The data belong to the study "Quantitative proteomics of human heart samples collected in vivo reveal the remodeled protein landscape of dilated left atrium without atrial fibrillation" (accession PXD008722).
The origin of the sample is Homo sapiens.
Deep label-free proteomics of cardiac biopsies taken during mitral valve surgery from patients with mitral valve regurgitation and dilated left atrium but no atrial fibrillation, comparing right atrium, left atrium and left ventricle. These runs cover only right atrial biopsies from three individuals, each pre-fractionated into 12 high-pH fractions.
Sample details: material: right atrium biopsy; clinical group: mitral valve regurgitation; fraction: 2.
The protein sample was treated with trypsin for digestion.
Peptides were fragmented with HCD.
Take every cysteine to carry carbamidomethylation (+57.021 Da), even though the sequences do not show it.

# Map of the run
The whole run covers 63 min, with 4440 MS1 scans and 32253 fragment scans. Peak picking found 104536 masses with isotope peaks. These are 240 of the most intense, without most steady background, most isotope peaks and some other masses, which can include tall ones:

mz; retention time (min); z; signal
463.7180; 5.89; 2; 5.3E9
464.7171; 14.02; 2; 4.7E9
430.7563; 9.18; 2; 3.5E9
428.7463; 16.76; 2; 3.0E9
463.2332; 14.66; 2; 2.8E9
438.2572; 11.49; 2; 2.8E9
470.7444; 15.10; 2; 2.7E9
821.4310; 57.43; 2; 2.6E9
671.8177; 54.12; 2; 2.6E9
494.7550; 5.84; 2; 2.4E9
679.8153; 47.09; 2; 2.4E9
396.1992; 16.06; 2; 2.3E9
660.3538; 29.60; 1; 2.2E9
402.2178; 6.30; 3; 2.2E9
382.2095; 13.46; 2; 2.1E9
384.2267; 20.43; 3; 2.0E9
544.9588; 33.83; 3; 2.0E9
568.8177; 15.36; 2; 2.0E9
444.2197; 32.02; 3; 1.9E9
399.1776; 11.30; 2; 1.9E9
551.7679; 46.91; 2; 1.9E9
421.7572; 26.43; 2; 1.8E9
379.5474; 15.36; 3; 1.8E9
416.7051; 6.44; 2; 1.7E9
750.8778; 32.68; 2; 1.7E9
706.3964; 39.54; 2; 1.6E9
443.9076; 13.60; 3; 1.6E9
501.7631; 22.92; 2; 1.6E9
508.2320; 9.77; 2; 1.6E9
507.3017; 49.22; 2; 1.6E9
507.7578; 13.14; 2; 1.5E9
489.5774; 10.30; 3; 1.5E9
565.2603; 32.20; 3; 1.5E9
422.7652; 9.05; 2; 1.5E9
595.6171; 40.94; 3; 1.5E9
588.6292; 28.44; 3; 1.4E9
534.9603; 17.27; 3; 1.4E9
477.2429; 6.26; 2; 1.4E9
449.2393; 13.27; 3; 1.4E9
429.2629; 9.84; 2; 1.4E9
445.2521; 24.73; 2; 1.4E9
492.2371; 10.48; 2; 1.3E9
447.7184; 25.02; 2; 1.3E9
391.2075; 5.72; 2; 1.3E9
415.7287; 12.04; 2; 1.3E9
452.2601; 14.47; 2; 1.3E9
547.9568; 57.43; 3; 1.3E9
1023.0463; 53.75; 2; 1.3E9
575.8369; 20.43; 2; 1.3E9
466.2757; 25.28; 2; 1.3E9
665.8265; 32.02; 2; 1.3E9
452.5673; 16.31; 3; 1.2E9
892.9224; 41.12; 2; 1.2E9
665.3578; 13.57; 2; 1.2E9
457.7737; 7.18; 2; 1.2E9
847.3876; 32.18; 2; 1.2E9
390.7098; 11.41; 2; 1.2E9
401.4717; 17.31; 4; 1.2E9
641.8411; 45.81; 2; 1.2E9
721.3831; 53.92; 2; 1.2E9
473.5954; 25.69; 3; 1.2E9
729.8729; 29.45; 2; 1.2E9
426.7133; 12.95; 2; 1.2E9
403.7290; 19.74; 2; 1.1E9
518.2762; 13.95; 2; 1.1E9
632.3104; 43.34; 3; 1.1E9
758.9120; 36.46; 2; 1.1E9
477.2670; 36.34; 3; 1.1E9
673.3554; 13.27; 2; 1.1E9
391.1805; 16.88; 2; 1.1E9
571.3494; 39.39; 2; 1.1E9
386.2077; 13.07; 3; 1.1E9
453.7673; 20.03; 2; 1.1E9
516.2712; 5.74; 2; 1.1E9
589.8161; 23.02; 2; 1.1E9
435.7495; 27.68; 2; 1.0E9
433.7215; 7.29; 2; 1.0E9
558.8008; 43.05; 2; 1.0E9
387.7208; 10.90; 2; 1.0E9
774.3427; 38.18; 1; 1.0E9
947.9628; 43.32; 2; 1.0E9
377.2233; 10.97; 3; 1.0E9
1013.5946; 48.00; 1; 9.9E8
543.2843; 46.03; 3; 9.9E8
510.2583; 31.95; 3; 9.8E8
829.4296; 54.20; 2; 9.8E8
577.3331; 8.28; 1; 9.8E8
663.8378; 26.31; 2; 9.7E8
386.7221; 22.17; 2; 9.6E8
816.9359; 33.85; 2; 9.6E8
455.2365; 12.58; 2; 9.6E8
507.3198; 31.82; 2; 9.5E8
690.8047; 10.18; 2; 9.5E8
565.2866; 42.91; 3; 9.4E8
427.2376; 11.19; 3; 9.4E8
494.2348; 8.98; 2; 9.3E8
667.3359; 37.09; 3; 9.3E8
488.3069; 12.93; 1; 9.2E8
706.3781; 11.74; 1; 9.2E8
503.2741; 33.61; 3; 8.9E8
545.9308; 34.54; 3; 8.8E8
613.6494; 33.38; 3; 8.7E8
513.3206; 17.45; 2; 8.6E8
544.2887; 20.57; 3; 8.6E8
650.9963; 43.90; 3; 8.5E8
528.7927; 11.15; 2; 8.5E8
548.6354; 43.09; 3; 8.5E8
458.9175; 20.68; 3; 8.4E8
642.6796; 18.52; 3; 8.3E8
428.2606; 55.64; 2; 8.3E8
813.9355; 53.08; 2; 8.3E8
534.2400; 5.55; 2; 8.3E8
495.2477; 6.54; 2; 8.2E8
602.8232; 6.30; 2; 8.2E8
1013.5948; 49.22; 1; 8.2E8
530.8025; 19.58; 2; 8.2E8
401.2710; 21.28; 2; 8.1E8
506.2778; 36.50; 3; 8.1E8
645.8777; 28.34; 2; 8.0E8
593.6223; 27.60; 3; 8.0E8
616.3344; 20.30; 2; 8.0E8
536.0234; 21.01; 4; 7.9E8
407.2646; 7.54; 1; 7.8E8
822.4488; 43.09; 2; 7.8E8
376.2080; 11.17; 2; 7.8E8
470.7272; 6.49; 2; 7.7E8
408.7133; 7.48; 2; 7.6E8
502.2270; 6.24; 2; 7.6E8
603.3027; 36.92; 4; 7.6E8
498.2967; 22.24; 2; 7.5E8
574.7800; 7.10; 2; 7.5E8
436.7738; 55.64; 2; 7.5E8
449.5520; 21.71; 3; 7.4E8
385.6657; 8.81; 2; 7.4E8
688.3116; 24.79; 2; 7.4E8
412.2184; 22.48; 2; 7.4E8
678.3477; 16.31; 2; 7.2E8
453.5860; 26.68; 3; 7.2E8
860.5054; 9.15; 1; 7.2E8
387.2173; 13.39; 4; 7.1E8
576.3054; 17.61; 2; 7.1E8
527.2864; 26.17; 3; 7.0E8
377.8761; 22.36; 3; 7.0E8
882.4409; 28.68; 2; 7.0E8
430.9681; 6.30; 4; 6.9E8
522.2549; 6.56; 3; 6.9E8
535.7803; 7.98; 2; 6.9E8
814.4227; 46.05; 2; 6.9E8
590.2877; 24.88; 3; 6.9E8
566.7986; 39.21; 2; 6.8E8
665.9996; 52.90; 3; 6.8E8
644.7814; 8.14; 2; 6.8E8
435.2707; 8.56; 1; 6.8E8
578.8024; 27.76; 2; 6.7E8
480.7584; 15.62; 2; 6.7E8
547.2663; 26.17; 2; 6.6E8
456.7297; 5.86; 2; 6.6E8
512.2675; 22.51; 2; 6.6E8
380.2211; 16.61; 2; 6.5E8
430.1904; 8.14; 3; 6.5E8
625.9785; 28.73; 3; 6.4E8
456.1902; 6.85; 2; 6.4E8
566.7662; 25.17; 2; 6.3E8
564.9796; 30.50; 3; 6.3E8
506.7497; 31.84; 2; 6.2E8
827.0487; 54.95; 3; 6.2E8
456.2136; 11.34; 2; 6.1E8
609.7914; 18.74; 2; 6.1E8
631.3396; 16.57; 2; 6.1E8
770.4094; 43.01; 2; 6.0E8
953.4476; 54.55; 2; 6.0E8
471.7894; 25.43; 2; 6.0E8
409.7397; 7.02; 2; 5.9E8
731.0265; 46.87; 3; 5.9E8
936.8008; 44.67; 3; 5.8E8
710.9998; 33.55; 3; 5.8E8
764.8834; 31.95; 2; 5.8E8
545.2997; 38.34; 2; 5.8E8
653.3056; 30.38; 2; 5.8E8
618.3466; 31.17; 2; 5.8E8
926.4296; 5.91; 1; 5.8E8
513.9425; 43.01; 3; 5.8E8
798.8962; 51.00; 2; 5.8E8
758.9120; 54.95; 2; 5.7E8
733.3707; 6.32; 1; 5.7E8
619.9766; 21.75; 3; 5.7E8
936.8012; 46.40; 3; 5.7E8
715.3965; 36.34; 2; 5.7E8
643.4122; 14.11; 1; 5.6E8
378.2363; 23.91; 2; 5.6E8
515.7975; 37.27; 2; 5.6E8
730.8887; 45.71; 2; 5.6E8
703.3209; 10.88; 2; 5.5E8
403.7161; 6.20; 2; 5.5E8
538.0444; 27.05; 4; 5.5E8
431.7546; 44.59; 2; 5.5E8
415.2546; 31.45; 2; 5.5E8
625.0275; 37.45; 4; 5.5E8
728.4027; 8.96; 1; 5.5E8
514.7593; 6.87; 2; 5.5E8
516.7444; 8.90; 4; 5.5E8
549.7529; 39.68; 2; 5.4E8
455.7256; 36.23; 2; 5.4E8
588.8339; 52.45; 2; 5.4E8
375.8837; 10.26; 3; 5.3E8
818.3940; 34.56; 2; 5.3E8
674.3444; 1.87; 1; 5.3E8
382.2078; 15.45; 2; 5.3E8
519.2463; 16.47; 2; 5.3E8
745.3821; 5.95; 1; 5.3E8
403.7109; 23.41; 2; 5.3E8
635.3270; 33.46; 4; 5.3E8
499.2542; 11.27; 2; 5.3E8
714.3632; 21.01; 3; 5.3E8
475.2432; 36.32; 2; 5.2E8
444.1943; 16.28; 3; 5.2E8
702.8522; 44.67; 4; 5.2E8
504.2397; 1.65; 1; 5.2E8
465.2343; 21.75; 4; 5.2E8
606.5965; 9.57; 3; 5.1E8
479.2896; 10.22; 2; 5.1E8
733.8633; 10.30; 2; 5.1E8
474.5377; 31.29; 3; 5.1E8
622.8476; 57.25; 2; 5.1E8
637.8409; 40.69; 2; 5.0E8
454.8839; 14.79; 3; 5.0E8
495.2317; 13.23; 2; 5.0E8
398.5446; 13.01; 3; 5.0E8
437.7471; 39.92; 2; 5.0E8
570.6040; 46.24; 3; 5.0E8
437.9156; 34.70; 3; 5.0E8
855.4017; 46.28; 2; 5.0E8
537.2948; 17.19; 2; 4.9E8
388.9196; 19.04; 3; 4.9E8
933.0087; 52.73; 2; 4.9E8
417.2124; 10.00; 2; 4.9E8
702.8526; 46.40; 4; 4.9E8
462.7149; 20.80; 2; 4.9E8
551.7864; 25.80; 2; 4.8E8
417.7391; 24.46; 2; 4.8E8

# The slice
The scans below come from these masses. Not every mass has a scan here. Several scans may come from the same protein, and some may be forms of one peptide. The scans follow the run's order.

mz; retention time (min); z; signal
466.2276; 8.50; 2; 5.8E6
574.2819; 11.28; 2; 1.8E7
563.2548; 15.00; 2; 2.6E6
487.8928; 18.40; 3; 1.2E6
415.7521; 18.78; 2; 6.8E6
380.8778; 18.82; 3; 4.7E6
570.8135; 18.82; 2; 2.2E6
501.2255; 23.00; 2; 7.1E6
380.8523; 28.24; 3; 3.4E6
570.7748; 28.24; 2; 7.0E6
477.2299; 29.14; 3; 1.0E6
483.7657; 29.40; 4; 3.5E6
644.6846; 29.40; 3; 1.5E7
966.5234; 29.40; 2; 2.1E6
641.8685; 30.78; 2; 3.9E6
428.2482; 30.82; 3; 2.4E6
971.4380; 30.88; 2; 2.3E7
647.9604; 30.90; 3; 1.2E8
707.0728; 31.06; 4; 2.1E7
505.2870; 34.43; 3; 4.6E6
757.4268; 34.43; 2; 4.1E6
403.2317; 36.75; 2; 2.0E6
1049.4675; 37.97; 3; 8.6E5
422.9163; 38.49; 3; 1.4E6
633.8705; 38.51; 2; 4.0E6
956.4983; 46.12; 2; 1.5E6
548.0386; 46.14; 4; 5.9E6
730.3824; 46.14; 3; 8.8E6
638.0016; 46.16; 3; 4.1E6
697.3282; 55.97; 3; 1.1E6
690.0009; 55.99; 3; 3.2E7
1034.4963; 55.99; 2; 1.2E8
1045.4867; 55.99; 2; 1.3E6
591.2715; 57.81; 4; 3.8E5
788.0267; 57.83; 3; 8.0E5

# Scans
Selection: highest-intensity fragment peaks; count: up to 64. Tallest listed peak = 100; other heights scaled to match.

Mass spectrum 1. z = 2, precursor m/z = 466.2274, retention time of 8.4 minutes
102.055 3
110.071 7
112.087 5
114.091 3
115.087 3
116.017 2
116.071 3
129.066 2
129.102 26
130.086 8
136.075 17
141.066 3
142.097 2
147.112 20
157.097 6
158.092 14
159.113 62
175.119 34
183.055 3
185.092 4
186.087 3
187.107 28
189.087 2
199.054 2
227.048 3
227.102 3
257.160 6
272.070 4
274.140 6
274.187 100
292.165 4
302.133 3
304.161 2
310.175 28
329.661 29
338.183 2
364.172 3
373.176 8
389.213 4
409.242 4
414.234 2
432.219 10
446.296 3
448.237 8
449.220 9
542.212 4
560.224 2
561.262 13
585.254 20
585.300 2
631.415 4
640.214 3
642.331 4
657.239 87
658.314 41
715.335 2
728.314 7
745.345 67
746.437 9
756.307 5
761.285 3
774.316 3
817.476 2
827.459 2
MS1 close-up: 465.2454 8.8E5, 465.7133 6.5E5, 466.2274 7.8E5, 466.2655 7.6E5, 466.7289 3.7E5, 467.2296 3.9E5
Candidate peptides:
1. SVSPEQER (prob. 99%)
From: TBC1 domain family member 17 (TBC1D17, Q9HA65)
Fragment assignments: immonium E (102.055); immonium R-17 (112.087); internal-SP-28 (157.097); y1-17 (158.092); a2 (159.113); y1 (175.119); internal-SP (185.092); b2 (187.107); internal-PE (227.102); b3 (274.140); y2 (304.161); y5^2 (329.661); y6-18^2 (364.172); y6^2 (373.176); y3 (432.219); y4 (561.262); y5 (658.314); y6-17 (728.314); y6 (745.345)

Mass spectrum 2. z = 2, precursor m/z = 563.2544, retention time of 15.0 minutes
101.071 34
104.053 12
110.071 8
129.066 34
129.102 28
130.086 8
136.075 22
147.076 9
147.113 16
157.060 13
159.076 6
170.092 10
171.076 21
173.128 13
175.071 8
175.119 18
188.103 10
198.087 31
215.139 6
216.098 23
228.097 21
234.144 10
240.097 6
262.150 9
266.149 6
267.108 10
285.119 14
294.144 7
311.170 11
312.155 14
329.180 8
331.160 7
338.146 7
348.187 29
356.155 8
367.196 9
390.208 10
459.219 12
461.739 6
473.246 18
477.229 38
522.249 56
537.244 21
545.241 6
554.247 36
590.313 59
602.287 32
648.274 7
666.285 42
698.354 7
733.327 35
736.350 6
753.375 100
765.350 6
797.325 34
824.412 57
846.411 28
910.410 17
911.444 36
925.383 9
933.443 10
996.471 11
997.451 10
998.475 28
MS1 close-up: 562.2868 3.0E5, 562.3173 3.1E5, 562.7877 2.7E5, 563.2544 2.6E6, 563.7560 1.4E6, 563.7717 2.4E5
Candidate peptides:
1. QSLMEM(ox)QSR (prob. 99%)
From: Optineurin (OPTN, Q96CV9)
Fragment assignments: a1 (101.071); immonium M (104.053); y1 (175.119); a2 (188.103); b2-18 (198.087); b2 (216.098); y2 (262.150); b3-18 (311.170); b3-17 (312.155); b3 (329.180); y3 (390.208); y4-64 (473.246); y4 (537.244); parent-18^2 (554.247); y5-64 (602.287); y5-18 (648.274); y5 (666.285); y6-64 (733.327); y6 (797.325); y7-64 (846.411); y7 (910.410); y8-64 (933.443); y8 (997.451)
Probable co-eluting peptide: GASSAYLENSK, charge 2, m/z 563.77; its peaks: b2 (129.066); y1 (147.113); y2 (234.144); y3 (348.187); y4 (477.229); y5 (590.313); y6 (753.375); y7 (824.412); y8 (911.444); y9 (998.475)

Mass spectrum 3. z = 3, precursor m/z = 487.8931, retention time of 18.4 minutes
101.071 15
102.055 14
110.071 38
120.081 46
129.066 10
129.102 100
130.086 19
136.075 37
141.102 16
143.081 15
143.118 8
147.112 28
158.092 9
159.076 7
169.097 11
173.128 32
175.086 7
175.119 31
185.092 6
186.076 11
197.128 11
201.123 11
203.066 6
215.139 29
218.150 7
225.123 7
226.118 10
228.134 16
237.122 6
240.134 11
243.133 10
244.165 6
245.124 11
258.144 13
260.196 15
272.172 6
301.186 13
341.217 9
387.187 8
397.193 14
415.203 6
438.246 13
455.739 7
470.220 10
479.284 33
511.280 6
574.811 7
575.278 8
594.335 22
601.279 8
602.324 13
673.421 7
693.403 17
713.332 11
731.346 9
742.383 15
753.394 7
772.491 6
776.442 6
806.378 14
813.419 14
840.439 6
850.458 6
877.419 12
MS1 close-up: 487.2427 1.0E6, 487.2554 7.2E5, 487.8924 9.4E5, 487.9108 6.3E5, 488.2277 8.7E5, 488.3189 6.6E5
Candidate peptides:
1. AGTNMM(ox)M(ox)VGVHGPK (prob. 50%)
2. AGTNM(ox)MM(ox)VGVHGPK (prob. 45%)
The doubt is over which residue is modified.
From: Filamin-C (FLNC, Q14315)
Fragment assignments (first sequence): a2 (101.071); immonium H (110.071); b2 (129.066); y1-18 (129.102); y1-17 (130.086); y1 (147.112); y2 (244.165); y3 (301.186); y4 (438.246); y6 (594.335); y7 (693.403); y8-64 (776.442); y8 (840.439)

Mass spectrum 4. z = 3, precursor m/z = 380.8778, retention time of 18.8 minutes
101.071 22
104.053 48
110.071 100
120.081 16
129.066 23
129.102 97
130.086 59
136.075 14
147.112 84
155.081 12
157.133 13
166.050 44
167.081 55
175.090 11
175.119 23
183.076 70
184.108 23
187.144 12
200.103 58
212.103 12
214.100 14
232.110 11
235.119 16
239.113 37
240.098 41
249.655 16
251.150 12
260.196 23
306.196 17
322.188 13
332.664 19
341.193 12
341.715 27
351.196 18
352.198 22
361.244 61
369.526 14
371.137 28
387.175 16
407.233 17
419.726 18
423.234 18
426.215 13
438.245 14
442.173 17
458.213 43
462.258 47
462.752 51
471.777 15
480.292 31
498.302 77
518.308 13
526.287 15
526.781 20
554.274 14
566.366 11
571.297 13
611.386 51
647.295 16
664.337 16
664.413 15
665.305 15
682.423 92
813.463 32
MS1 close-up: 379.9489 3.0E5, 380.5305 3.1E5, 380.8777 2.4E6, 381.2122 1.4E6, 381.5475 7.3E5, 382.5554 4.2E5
Candidate peptides:
1. AQQMALHTLK (prob. 99%)
From: Spermatogenesis-associated protein 20 (SPATA20, Q8TB22)
Fragment assignments: immonium Q (101.071); immonium M (104.053); immonium H (110.071); y1-18 (129.102); y1-17 (130.086); y1 (147.112); b2-17 (183.076); b2 (200.103); internal-HT (239.113); y4^2 (249.655); internal-LH (251.150); y2 (260.196); y5^2 (306.196); internal-ALH (322.188); y6^2 (341.715); internal-LHT (352.198); y3 (361.244); y7^2 (407.233); internal-ALHT (423.234); b4-17 (442.173); y8-18^2 (462.258); y8-17^2 (462.752); y4-18 (480.292); y4 (498.302); y9-18^2 (526.287); y9-17^2 (526.781); y5 (611.386); y6-18 (664.413); y6 (682.423); y7 (813.463)

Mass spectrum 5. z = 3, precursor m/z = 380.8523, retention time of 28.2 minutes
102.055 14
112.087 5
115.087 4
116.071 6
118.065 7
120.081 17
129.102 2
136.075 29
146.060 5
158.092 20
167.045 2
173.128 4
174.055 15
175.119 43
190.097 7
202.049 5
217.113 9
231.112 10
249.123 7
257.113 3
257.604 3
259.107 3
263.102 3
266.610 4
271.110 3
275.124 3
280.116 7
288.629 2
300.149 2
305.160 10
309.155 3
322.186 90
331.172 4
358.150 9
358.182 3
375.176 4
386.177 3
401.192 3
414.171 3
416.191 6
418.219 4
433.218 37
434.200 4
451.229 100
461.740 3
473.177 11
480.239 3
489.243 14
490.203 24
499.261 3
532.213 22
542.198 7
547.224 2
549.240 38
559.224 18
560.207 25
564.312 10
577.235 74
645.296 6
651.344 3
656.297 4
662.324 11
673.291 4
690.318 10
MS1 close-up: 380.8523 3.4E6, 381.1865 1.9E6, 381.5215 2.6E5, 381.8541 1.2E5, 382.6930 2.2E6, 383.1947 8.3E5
Candidate peptides:
1. EFRQEEFR (prob. 90%)
From: Vesicular glutamate transporter 1 (SLC17A7, Q9P2U7)
Fragment assignments: a1 (102.055); immonium R-17 (112.087); immonium F (120.081); y1-17 (158.092); y1 (175.119); b3^2 (217.113); a2 (249.123); b2-18 (259.107); y2-17 (305.160); y2 (322.186); parent-17^3 (375.176); b3-17 (416.191); b3 (433.218); y3-17 (434.200); y3 (451.229); a5 (662.324); b5-17 (673.291); b5 (690.318)

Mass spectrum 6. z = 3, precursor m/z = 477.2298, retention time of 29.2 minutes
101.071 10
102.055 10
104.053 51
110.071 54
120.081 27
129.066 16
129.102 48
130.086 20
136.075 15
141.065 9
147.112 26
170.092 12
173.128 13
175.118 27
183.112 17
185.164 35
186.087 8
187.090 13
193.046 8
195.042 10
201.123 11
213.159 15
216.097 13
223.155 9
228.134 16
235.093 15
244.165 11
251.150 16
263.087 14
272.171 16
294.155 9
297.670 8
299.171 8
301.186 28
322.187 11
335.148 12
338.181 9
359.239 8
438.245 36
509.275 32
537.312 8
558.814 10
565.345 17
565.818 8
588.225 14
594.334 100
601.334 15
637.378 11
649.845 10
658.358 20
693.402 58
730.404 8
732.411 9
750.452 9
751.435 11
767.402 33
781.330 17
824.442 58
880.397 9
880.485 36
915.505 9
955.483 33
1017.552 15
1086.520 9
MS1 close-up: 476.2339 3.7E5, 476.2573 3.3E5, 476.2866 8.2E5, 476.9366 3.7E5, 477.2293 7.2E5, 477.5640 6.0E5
Candidate peptides:
1. AGTNMMMVGVHGPK (prob. 99%)
From: Filamin-C (FLNC, Q14315)
Fragment assignments: a2 (101.071); immonium M (104.053); immonium H (110.071); b2 (129.066); y1-18 (129.102); y1-17 (130.086); y1 (147.112); internal-TN (216.097); internal-MM-28 (235.093); y2 (244.165); internal-MM (263.087); internal-GVH (294.155); y6^2 (297.670); y3 (301.186); y4 (438.245); y5 (537.312); b6-18 (588.225); y6 (594.334); y7 (693.402); y8 (824.442); y9 (955.483); y10 (1086.520)

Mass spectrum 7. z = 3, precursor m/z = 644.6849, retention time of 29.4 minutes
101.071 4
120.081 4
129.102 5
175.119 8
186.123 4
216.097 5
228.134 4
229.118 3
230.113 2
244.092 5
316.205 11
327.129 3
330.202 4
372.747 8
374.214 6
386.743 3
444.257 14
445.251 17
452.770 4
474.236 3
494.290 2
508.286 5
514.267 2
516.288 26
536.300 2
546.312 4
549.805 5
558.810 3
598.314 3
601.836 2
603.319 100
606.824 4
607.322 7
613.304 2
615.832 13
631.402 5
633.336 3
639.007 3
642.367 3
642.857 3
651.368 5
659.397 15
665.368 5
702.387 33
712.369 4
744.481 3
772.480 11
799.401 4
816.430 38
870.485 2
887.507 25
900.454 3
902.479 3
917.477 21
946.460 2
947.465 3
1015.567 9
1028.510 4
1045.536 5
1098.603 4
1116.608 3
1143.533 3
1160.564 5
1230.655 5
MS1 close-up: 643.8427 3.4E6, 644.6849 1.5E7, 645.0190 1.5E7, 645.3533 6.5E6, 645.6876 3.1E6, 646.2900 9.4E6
Candidate peptides:
1. KRNFILDQTNVSAAAQR (prob. 99%)
From: Heterogeneous nuclear ribonucleoprotein U (HNRNPU, Q00839)
Fragment assignments: immonium Q (101.071); immonium F (120.081); y1 (175.119); internal-TN (216.097); internal-LD (229.118); internal-QT (230.113); internal-DQ (244.092); b5^2 (330.202); y3 (374.214); b6^2 (386.743); b7^2 (444.257); y4 (445.251); b8^2 (508.286); y10-18^2 (514.267); y5 (516.288); b4 (546.312); b9-18^2 (549.805); b9^2 (558.810); y6 (603.319); b10-18^2 (606.824); b10-17^2 (607.322); b10^2 (615.832); a5 (631.402); parent-17^3 (639.007); b5-17 (642.367); b5 (659.397); b11^2 (665.368); y7 (702.387); a6 (744.481); b6 (772.480); y8-17 (799.401); y8 (816.430); b7-17 (870.485); b7 (887.507); y9-17 (900.454); y16^2 (902.479); y9 (917.477); b8 (1015.567); y10-17 (1028.510); y10 (1045.536); b9-18 (1098.603); b9 (1116.608); y11-17 (1143.533); y11 (1160.564); b10 (1230.655)

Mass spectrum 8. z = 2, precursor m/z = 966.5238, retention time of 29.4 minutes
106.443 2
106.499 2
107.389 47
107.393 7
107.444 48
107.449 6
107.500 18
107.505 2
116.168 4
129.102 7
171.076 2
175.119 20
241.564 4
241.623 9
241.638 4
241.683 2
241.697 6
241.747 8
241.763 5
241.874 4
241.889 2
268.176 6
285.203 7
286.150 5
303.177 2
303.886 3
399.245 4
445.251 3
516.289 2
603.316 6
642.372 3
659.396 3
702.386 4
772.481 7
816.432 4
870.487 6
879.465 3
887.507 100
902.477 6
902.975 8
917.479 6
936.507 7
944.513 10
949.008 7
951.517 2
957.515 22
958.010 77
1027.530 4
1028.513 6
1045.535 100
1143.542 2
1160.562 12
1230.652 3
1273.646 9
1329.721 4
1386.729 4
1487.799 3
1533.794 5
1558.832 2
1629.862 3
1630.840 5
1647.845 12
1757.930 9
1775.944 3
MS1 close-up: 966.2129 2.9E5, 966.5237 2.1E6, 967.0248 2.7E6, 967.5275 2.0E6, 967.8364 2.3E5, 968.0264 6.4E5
The same neutral mass as scan 7, at another charge and at about the same time. Recurring here: that scan's y5, y6, y7, y8, y9, y10, y11 and y16^2.
Candidate peptides:
1. KRNFILDQTNVSAAAQR (prob. 99%)
From: Heterogeneous nuclear ribonucleoprotein U (HNRNPU, Q00839)
Fragment assignments: y1 (175.119); b2-17 (268.176); b2 (285.203); y2-17 (286.150); y2 (303.177); b3 (399.245); y4 (445.251); y5 (516.289); y6 (603.316); b5-17 (642.372); b5 (659.396); y7 (702.386); b6 (772.481); y8 (816.432); b7-17 (870.487); b16^2 (879.465); b7 (887.507); y16^2 (902.477); y16^2 iso1 (902.975); y9 (917.479); parent-18^2 (957.515); parent-17^2 (958.010); y10-18 (1027.530); y10-17 (1028.513); y10 (1045.535); y11-17 (1143.542); y11 (1160.562); b10 (1230.652); y12 (1273.646); b11 (1329.721); y13 (1386.729); b13 (1487.799); y14 (1533.794); b14 (1558.832); b15 (1629.862); y15 (1647.845); b16 (1757.930)

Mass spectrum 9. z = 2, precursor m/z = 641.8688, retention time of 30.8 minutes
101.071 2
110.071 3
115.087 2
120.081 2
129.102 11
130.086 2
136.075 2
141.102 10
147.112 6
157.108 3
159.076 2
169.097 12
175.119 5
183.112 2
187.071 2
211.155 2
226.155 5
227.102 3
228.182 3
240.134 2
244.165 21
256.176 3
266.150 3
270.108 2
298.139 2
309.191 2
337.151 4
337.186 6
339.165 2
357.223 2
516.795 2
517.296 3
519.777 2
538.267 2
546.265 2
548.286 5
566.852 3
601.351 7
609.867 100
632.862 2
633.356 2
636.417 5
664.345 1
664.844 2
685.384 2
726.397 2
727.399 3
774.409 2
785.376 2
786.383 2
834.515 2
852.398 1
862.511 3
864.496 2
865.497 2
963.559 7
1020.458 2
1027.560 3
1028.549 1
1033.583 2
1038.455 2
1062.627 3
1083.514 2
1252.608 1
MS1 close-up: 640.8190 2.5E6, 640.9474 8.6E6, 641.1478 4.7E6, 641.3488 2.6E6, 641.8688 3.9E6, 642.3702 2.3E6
Candidate peptides:
1. RVPVALPEM(ox)VR (prob. 90%)
From: Spermatogenesis-associated protein 20 (SPATA20, Q8TB22)
Fragment assignments: y1-18 (157.108); y1 (175.119); a2 (228.182); b2 (256.176); y3-64 (357.223); parent-64^2 (609.867); parent-18^2 (632.862); parent-17^2 (633.356); b6 (636.417); a8 (834.515); b8 (862.511); y9-64 (963.559); y9 (1027.560); y10-64 (1062.627)

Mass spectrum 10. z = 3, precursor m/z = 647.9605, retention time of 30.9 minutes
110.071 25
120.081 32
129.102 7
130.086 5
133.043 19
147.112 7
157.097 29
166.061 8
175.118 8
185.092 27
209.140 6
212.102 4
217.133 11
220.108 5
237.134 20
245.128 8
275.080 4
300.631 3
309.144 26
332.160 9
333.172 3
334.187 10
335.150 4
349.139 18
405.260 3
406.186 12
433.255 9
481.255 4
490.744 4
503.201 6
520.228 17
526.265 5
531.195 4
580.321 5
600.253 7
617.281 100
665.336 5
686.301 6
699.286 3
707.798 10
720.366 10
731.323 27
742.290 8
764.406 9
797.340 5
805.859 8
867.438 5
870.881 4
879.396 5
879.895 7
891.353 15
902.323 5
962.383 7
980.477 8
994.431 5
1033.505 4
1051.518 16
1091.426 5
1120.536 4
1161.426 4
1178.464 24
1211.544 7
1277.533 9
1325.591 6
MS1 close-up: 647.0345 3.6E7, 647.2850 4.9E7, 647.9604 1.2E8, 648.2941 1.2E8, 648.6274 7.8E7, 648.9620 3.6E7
Candidate peptides:
1. SPFPVHVSEACNPNACR (prob. 99%)
From: Filamin-C (FLNC, Q14315)
Fragment assignments: immonium H (110.071); immonium F (120.081); immonium C(cam) (133.043); a2 (157.097); y1 (175.118); b2 (185.092); internal-VH-28 (209.140); internal-NP (212.102); internal-PF-28 (217.133); internal-VH (237.134); internal-PF (245.128); internal-CN (275.080); y5-17^2 (300.631); y5^2 (309.144); b3 (332.160); b6^2 (333.172); internal-PVH (334.187); y2 (335.150); y3 (406.186); internal-PVHV (433.255); internal-FPVH (481.255); b9^2 (490.744); y4-17 (503.201); y4 (520.228); b10^2 (526.265); y5-17 (600.253); y5 (617.281); b6 (665.336); y12-17^2 (699.286); y12^2 (707.798); y6 (731.323); b7 (764.406); y14-17^2 (797.340); y14^2 (805.859); y15-17^2 (870.881); y15^2 (879.396); y15^2 iso1 (879.895); y7 (891.353); y8 (962.383); b9 (980.477); b10-18 (1033.505); b10 (1051.518); y9 (1091.426); y10 (1178.464); b11 (1211.544); y11 (1277.533); b12 (1325.591)

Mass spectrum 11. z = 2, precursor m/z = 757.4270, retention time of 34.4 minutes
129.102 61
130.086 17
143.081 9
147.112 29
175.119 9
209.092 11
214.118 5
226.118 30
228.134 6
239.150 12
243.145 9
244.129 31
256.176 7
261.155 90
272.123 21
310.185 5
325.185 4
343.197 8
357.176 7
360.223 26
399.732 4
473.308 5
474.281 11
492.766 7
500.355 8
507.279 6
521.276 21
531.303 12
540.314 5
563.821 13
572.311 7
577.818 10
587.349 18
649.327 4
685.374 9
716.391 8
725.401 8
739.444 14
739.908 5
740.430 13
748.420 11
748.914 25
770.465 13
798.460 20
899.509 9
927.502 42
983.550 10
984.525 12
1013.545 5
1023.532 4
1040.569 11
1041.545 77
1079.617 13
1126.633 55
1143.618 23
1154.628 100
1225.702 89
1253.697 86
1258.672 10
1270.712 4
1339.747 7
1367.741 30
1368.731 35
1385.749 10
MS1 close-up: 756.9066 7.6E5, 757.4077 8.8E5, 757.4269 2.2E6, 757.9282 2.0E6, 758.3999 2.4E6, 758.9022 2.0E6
Candidate peptides:
1. VRAFGPGLEGGLVNK (prob. 99%)
From: Filamin-C (FLNC, Q14315)
Fragment assignments: y1-18 (129.102); y1-17 (130.086); y1 (147.112); internal-VN (214.118); internal-GGL (228.134); b2-17 (239.150); y2-18 (243.145); y2-17 (244.129); b2 (256.176); y2 (261.155); b3-17 (310.185); internal-GPGL (325.185); internal-GLEG (357.176); y3 (360.223); b8^2 (399.732); y4 (473.308); b4 (474.281); b10^2 (492.766); b11^2 (521.276); b5 (531.303); b12^2 (577.818); y6 (587.349); b7 (685.374); y7 (716.391); parent-18^2 (748.420); parent-17^2 (748.914); a8 (770.465); b8 (798.460); a9 (899.509); b9 (927.502); y10 (983.550); b10 (984.525); a11 (1013.545); b11-18 (1023.532); y11 (1040.569); b11 (1041.545); a12 (1126.633); b12 (1154.628); a13 (1225.702); b13 (1253.697); y13 (1258.672); a14 (1339.747); b14 (1367.741)

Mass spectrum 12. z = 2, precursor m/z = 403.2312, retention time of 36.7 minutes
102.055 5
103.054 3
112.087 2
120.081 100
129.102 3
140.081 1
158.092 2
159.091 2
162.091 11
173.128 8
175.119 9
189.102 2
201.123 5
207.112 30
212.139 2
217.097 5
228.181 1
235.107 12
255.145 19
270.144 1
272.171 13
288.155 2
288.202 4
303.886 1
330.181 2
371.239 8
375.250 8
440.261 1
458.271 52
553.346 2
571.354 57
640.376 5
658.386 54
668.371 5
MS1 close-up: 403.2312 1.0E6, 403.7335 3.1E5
Candidate peptides:
1. FSLSVPR (prob. 99%)
From: Cyclin-dependent kinase 18 (CDK18, Q07002)
Fragment assignments: immonium R-17 (112.087); immonium F (120.081); y1-17 (158.092); internal-SL-28 (173.128); y1 (175.119); internal-SL (201.123); a2 (207.112); b2-18 (217.097); b2 (235.107); y2-17 (255.145); internal-SLS-18 (270.144); y2 (272.171); internal-SLS (288.155); b3-18 (330.181); y3 (371.239); y4-18 (440.261); y4 (458.271); y5-18 (553.346); y5 (571.354); y6-18 (640.376); y6 (658.386)

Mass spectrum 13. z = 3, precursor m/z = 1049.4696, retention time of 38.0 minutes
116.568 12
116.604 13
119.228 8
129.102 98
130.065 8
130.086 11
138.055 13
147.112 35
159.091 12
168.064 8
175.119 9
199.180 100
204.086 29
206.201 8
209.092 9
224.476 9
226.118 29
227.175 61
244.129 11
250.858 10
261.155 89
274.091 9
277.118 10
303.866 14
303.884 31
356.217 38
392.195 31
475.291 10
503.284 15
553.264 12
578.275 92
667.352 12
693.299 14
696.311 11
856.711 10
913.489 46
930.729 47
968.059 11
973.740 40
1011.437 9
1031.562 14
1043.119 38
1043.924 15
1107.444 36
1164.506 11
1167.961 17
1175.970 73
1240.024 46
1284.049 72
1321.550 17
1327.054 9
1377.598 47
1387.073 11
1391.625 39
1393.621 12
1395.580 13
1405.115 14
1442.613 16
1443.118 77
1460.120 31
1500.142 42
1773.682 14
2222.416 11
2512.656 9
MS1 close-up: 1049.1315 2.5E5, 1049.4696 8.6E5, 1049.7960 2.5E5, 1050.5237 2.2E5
Candidate peptides:
1. LIEFYKHESCGQCTPCREGVDWMNK selected as M+2 (prob. 99%)
From: NADH dehydrogenase [ubiquinone] flavoprotein 1, mitochondrial (NDUFV1, P49821)
Fragment assignments: y1-18 (129.102); y1-17 (130.086); y1 (147.112); immonium W (159.091); a2 (199.180); b2 (227.175); y2-17 (244.129); y2 (261.155); internal-EF (277.118); b3 (356.217); y3 (392.195); a4 (475.291); b4 (503.284); internal-IEFY (553.264); y4 (578.275); y5 (693.299); y11^2 (696.311); b7-18 (913.489); parent-17^3 (1043.119); y18^2 (1107.444); y19^2 (1175.970); y20^2 (1240.024); b21^2 (1284.049); y21^2 (1321.550); y11 (1391.625); b23^2 (1442.613); b23^2 iso1 (1443.118)

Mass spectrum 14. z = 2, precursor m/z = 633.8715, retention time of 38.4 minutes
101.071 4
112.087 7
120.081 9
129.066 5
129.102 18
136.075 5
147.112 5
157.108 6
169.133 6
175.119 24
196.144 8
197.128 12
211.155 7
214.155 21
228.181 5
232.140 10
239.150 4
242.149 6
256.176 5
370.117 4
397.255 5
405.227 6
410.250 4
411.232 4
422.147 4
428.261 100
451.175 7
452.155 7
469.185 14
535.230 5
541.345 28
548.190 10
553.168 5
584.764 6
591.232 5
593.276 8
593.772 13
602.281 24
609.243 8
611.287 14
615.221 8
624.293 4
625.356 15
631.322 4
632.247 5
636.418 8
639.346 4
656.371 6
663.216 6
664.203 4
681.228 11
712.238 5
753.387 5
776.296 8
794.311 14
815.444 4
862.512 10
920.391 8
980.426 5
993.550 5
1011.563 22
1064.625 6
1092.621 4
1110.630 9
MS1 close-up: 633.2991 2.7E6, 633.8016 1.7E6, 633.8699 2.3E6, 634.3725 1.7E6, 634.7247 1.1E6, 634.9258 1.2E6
Against scan 9, this peptide measures about 15.99 Da lighter. Recurring here: scan 9's b2, b6, b8 and y1. Shifted by that mass: scan 9's y9 to 1011.563.
Candidate peptides:
1. RVPVALPEMVR (prob. 99%)
From: Spermatogenesis-associated protein 20 (SPATA20, Q8TB22)
Fragment assignments: immonium R-17 (112.087); y1-18 (157.108); y1 (175.119); a2 (228.181); b2-17 (239.150); b2 (256.176); y3 (405.227); parent-17^2 (625.356); y5 (631.322); b6 (636.418); y7 (815.444); b8 (862.512); b9 (993.550); y9 (1011.563); a10 (1064.625); b10 (1092.621); y10 (1110.630)

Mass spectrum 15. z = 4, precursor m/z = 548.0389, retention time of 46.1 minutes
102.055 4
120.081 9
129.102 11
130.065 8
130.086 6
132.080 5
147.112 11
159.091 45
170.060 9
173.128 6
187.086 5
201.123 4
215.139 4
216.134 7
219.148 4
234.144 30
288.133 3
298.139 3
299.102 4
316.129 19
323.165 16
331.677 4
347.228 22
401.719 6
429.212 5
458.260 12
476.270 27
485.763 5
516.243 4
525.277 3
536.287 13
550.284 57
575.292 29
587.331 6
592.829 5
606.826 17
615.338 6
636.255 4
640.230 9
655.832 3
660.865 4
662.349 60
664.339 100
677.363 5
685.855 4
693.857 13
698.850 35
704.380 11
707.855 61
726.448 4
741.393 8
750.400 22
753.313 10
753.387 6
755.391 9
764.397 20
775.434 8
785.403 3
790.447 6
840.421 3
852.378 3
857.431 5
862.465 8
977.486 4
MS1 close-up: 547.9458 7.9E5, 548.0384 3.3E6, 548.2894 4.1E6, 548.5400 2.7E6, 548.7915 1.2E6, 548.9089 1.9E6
Candidate peptides:
1. FVRGDARPAEIDSLWEISK (prob. 99%)
From: NADH dehydrogenase [ubiquinone] flavoprotein 1, mitochondrial (NDUFV1, P49821)
Fragment assignments: immonium E (102.055); immonium F (120.081); y1-18 (129.102); y1-17 (130.086); y1 (147.112); immonium W (159.091); internal-SL-28 (173.128); internal-SL (201.123); y2-18 (216.134); a2 (219.148); y2 (234.144); internal-WE-28 (288.133); internal-PAE (298.139); internal-WE (316.129); y5-17^2 (323.165); y5^2 (331.677); y3 (347.228); b7^2 (401.719); internal-LWE (429.212); y4-18 (458.260); y4 (476.270); b9^2 (485.763); internal-SLWE (516.243); b10^2 (550.284); b5 (575.292); b11^2 (606.826); b12-17^2 (655.832); y5 (662.349); b12^2 (664.339); b13-18^2 (698.850); b13^2 (707.855); b14-18^2 (755.391); b14^2 (764.397); y6 (775.434); b7-17 (785.403); b15^2 (857.431); y7 (862.465); y8 (977.486)

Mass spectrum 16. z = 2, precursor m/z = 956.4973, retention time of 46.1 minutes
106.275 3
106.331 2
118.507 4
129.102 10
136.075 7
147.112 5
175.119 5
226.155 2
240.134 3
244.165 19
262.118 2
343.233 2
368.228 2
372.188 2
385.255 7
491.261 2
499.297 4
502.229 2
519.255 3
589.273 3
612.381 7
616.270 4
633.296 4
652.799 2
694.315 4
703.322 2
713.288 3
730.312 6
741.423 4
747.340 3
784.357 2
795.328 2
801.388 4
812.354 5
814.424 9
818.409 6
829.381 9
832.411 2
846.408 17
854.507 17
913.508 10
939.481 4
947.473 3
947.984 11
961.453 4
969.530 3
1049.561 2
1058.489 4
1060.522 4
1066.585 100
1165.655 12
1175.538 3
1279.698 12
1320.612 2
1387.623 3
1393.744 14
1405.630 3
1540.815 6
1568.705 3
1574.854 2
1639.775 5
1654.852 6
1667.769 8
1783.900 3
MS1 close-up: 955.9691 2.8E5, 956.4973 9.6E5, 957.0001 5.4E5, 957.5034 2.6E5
Candidate peptides:
1. KENFNNVPDLELNPIR (prob. 99%)
From: Calcineurin B homologous protein 3 (TESC, Q96BS2)
Fragment assignments: y1 (175.119); b2-18 (240.134); internal-NF (262.118); y3-17 (368.228); b3 (372.188); y3 (385.255); a4 (491.261); y4 (499.297); b4-17 (502.229); b4 (519.255); y5 (612.381); b5-17 (616.270); b5 (633.296); b6-17 (730.312); y6 (741.423); b6 (747.340); a7 (818.409); b7-17 (829.381); b7 (846.408); y7 (854.507); parent-17^2 (947.984); y8 (969.530); y9-17 (1049.561); b9 (1058.489); y9 (1066.585); y10 (1165.655); y11 (1279.698); y12 (1393.744); y13 (1540.815); y14 (1654.852); y15 (1783.900)

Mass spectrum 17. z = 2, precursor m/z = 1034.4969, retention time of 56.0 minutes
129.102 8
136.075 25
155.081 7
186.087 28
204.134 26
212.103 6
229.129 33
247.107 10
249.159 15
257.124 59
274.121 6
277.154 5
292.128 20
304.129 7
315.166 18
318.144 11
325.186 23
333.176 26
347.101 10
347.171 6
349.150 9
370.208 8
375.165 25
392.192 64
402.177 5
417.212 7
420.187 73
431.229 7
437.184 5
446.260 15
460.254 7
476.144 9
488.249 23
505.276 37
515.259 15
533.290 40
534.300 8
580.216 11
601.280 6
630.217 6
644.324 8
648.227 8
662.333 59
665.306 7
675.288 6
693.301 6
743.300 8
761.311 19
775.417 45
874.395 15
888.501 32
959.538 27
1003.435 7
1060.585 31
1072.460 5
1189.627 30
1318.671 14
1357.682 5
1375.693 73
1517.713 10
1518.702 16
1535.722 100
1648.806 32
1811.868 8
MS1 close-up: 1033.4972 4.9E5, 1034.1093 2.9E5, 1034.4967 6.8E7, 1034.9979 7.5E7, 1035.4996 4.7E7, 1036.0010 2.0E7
Candidate peptides:
1. GAGAYICGEETALIESIEGK (prob. 99%)
From: NADH dehydrogenase [ubiquinone] flavoprotein 1, mitochondrial (NDUFV1, P49821)
Fragment assignments: y1-18 (129.102); immonium Y (136.075); b3 (186.087); y2 (204.134); a4 (229.129); internal-YI-28 (249.159); b4 (257.124); internal-IC (274.121); internal-YI (277.154); internal-GAY (292.128); y3-18 (315.166); y3 (333.176); internal-CGE (347.101); a5 (392.192); b5-18 (402.177); b5 (420.187); internal-YIC (437.184); y4 (446.260); internal-CGEE (476.144); b6-18 (515.259); y5 (533.290); y6-18 (644.324); y6 (662.333); a7 (665.306); b7-18 (675.288); b7 (693.301); y7 (775.417); y8 (888.501); y9 (959.538); y10 (1060.585); y11 (1189.627); y12 (1318.671); y13-18 (1357.682); y13 (1375.693); y14-17 (1518.702); y15 (1648.806); y16 (1811.868)

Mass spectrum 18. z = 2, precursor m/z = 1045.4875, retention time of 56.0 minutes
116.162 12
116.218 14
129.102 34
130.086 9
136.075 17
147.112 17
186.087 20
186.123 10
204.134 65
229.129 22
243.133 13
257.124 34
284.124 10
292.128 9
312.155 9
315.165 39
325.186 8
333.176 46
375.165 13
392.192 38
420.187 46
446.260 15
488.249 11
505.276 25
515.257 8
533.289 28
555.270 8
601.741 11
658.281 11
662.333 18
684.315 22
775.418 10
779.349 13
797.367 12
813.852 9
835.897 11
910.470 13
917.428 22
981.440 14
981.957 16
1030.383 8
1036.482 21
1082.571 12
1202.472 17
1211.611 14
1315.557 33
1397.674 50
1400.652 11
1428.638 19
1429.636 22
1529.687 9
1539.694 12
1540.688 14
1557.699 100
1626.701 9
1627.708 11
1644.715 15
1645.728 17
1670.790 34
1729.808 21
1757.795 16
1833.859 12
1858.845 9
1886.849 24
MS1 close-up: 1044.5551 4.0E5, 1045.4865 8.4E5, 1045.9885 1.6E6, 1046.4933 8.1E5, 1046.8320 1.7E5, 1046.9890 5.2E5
Against scan 17, this peptide measures about 21.98 Da heavier. The peaks in common include that scan's b4, b5, y2, y3, y4, y5, y6 and y7. Shifted by that mass: scan 17's y13 to 1397.674, y15 to 1670.790, y16 to 1833.859.
Candidate peptides:
1. GAGAYICGEETALIESIEGK plus a sodium ion in place of a proton (+21.982 Da), site not determined (prob. 90%)
From: NADH dehydrogenase [ubiquinone] flavoprotein 1, mitochondrial (NDUFV1, P49821)
Fragment assignments: y1-18 (129.102); y1-17 (130.086); immonium Y (136.075); y1 (147.112); b3 (186.087); y2-18 (186.123); y2 (204.134); a4 (229.129); internal-IE (243.133); b4 (257.124); internal-GAY (292.128); y3-18 (315.165); y3 (333.176); a5 (392.192); b5 (420.187); y4 (446.260); b6-18 (515.257); y5 (533.289); y6 (662.333); y7 (775.418); y14^2 (779.349); y15^2 (835.897); y16^2 (917.428); b10 (1030.383); parent-18^2 (1036.482); b12 (1202.472); b13 (1315.557); y13 (1397.674); a14 (1400.652); b14 (1428.638); b14 iso1 (1429.636); y14-17 (1540.688); b16-18 (1626.701); b16-18 iso1 (1627.708); b16 (1644.715); b16 iso1 (1645.728); y15 (1670.790); a17 (1729.808); b17 (1757.795); y16 (1833.859); a18 (1858.845); b18 (1886.849)

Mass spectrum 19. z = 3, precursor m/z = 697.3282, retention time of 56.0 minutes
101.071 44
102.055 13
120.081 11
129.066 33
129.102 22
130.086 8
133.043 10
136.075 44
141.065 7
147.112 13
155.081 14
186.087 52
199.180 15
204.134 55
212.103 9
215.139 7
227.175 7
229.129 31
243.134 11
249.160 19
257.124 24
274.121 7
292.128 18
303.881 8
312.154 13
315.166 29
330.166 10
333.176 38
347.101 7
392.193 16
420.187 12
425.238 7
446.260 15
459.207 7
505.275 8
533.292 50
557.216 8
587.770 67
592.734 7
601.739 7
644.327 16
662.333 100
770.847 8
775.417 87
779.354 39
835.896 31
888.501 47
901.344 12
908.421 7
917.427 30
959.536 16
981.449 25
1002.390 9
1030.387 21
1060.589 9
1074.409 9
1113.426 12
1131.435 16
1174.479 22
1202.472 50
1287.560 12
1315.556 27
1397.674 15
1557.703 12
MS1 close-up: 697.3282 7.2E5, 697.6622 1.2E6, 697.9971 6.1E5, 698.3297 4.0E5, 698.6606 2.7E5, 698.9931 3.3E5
Same neutral mass as scan 18, in a different charge state and at about the same time. Recurring here: scan 18's y4, y5, y6, y7, y13, y14^2, y15^2 and y16^2.
Candidate peptides:
1. GAGAYICGEETALIESIEGK with a sodium ion in place of a proton (+21.982 Da) (unlocalised) (prob. 90%)
From: NADH dehydrogenase [ubiquinone] flavoprotein 1, mitochondrial (NDUFV1, P49821)
Fragment assignments: a2 (101.071); immonium E (102.055); b2 (129.066); y1-18 (129.102); y1-17 (130.086); immonium C(cam) (133.043); immonium Y (136.075); y1 (147.112); b3 (186.087); internal-LI-28 (199.180); y2 (204.134); internal-IE-28 (215.139); internal-LI (227.175); a4 (229.129); internal-IE (243.134); b4 (257.124); internal-IC (274.121); internal-GAY (292.128); internal-IES-18 (312.154); y3-18 (315.166); internal-IES (330.166); y3 (333.176); a5 (392.193); b5 (420.187); y4 (446.260); internal-ESIE (459.207); y5 (533.292); y6-18 (644.327); y6 (662.333); y14-17^2 (770.847); y7 (775.417); y14^2 (779.354); y15^2 (835.896); y8 (888.501); b9 (901.344); y16-18^2 (908.421); y16^2 (917.427); y9 (959.536); y18^2 (981.449); a10 (1002.390); b10 (1030.387); y10 (1060.589); b11-18 (1113.426); b11 (1131.435); a12 (1174.479); b12 (1202.472); a13 (1287.560); b13 (1315.556); y13 (1397.674)

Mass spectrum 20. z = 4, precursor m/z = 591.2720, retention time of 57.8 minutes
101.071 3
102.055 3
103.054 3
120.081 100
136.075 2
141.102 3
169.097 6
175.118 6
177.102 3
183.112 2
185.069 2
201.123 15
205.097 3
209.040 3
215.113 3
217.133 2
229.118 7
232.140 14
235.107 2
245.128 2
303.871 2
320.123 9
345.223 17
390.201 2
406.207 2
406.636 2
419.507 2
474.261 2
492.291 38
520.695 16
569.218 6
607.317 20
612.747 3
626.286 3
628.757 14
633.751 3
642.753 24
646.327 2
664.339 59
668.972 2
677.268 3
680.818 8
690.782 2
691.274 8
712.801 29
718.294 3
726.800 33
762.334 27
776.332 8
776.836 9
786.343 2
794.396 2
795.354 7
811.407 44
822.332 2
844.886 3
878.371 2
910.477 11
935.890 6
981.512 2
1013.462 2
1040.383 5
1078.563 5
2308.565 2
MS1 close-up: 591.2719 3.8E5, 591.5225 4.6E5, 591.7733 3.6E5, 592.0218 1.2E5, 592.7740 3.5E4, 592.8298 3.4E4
Candidate peptides:
1. VEESTQVGGDPFPAVFGDFLGR and a calcium ion in place of two protons (+37.947 Da), position not fixed by the fragments (prob. 90%)
From: Filamin-C (FLNC, Q14315)
Fragment assignments: immonium Q (101.071); immonium E (102.055); immonium F (120.081); internal-PA-28 (141.102); internal-PA (169.097); y1 (175.118); internal-FG-28 (177.102); a2 (201.123); internal-FG (205.097); y2-17 (215.113); internal-PF-28 (217.133); b2 (229.118); y2 (232.140); internal-PF (245.128); internal-FGD (320.123); y3 (345.223); y7^2 (406.207); y4 (492.291); y5 (607.317); y6-18 (646.327); y6 (664.339); y15-18^2 (786.343); y15^2 (795.354); y7 (811.407); y16^2 (844.886); y8 (910.477); y9 (981.512); b10 (1040.383); y10 (1078.563)

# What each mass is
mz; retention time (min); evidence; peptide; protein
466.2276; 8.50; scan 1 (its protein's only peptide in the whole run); SVSPEQER; TBC1D17 (rests on one peptide)
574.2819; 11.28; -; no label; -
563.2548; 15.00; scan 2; QSLMEM(ox)QSR; OPTN
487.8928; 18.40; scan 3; AGTNMM(ox)M(ox)VGVHGPK (site uncertain); FLNC
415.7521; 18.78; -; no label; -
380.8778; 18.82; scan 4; AQQMALHTLK; SPATA20
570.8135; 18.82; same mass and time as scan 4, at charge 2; AQQMALHTLK; SPATA20
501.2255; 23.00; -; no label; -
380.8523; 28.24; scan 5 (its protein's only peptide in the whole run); EFRQEEFR; SLC17A7 (rests on one peptide)
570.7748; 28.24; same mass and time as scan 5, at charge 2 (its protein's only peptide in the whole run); EFRQEEFR; SLC17A7 (rests on one peptide)
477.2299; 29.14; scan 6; AGTNMMMVGVHGPK; FLNC
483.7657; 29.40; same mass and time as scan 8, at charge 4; KRNFILDQTNVSAAAQR; HNRNPU
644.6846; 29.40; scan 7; KRNFILDQTNVSAAAQR; HNRNPU
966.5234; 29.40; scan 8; KRNFILDQTNVSAAAQR; HNRNPU
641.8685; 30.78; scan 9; RVPVALPEM(ox)VR; SPATA20
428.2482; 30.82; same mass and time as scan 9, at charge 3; RVPVALPEM(ox)VR; SPATA20
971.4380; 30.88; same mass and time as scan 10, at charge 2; SPFPVHVSEACNPNACR; FLNC
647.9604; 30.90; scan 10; SPFPVHVSEACNPNACR; FLNC
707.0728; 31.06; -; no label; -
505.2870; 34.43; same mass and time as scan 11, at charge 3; VRAFGPGLEGGLVNK; FLNC
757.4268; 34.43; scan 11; VRAFGPGLEGGLVNK; FLNC
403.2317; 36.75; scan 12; FSLSVPR; CDK18
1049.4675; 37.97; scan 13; LIEFYKHESCGQCTPCREGVDWMNK selected as M+2; NDUFV1
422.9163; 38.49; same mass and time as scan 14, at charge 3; RVPVALPEMVR; SPATA20
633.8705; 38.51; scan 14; RVPVALPEMVR; SPATA20
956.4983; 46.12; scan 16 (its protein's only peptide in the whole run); KENFNNVPDLELNPIR; TESC (rests on one peptide)
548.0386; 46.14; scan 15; FVRGDARPAEIDSLWEISK; NDUFV1
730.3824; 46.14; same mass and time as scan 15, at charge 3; FVRGDARPAEIDSLWEISK; NDUFV1
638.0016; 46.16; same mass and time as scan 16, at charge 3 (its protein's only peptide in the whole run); KENFNNVPDLELNPIR; TESC (rests on one peptide)
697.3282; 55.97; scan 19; GAGAYICGEETALIESIEGK + a sodium ion in place of a proton (+21.982 Da) (site open); NDUFV1
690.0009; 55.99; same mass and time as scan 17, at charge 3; GAGAYICGEETALIESIEGK; NDUFV1
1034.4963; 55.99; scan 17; GAGAYICGEETALIESIEGK; NDUFV1
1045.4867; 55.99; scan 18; GAGAYICGEETALIESIEGK with a sodium ion in place of a proton (+21.982 Da); the site is not settled; NDUFV1
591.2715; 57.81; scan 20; VEESTQVGGDPFPAVFGDFLGR with a calcium ion in place of two protons (+37.947 Da) (unlocalised); FLNC
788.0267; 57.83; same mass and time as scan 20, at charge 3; VEESTQVGGDPFPAVFGDFLGR and a calcium ion in place of two protons (+37.947 Da), position not fixed by the fragments; FLNC

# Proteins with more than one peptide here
- Scans 3, 6, 10, 11 and 20: 4 peptides of Filamin-C (FLNC, Q14315). These scans cover residues 462-478, 1353-1367, 2207-2228 and 2663-2676 of its 2725 residues.
- Scans 4, 9 and 14: 2 peptides of Spermatogenesis-associated protein 20 (SPATA20, Q8TB22). These scans cover residues 293-302 and 682-692 of its 786 residues.
- Scans 13, 15, 17, 18 and 19: 3 peptides of NADH dehydrogenase [ubiquinone] flavoprotein 1, mitochondrial (NDUFV1, P49821). These scans cover residues 200-219, 370-394 and 399-417 of its 464 residues.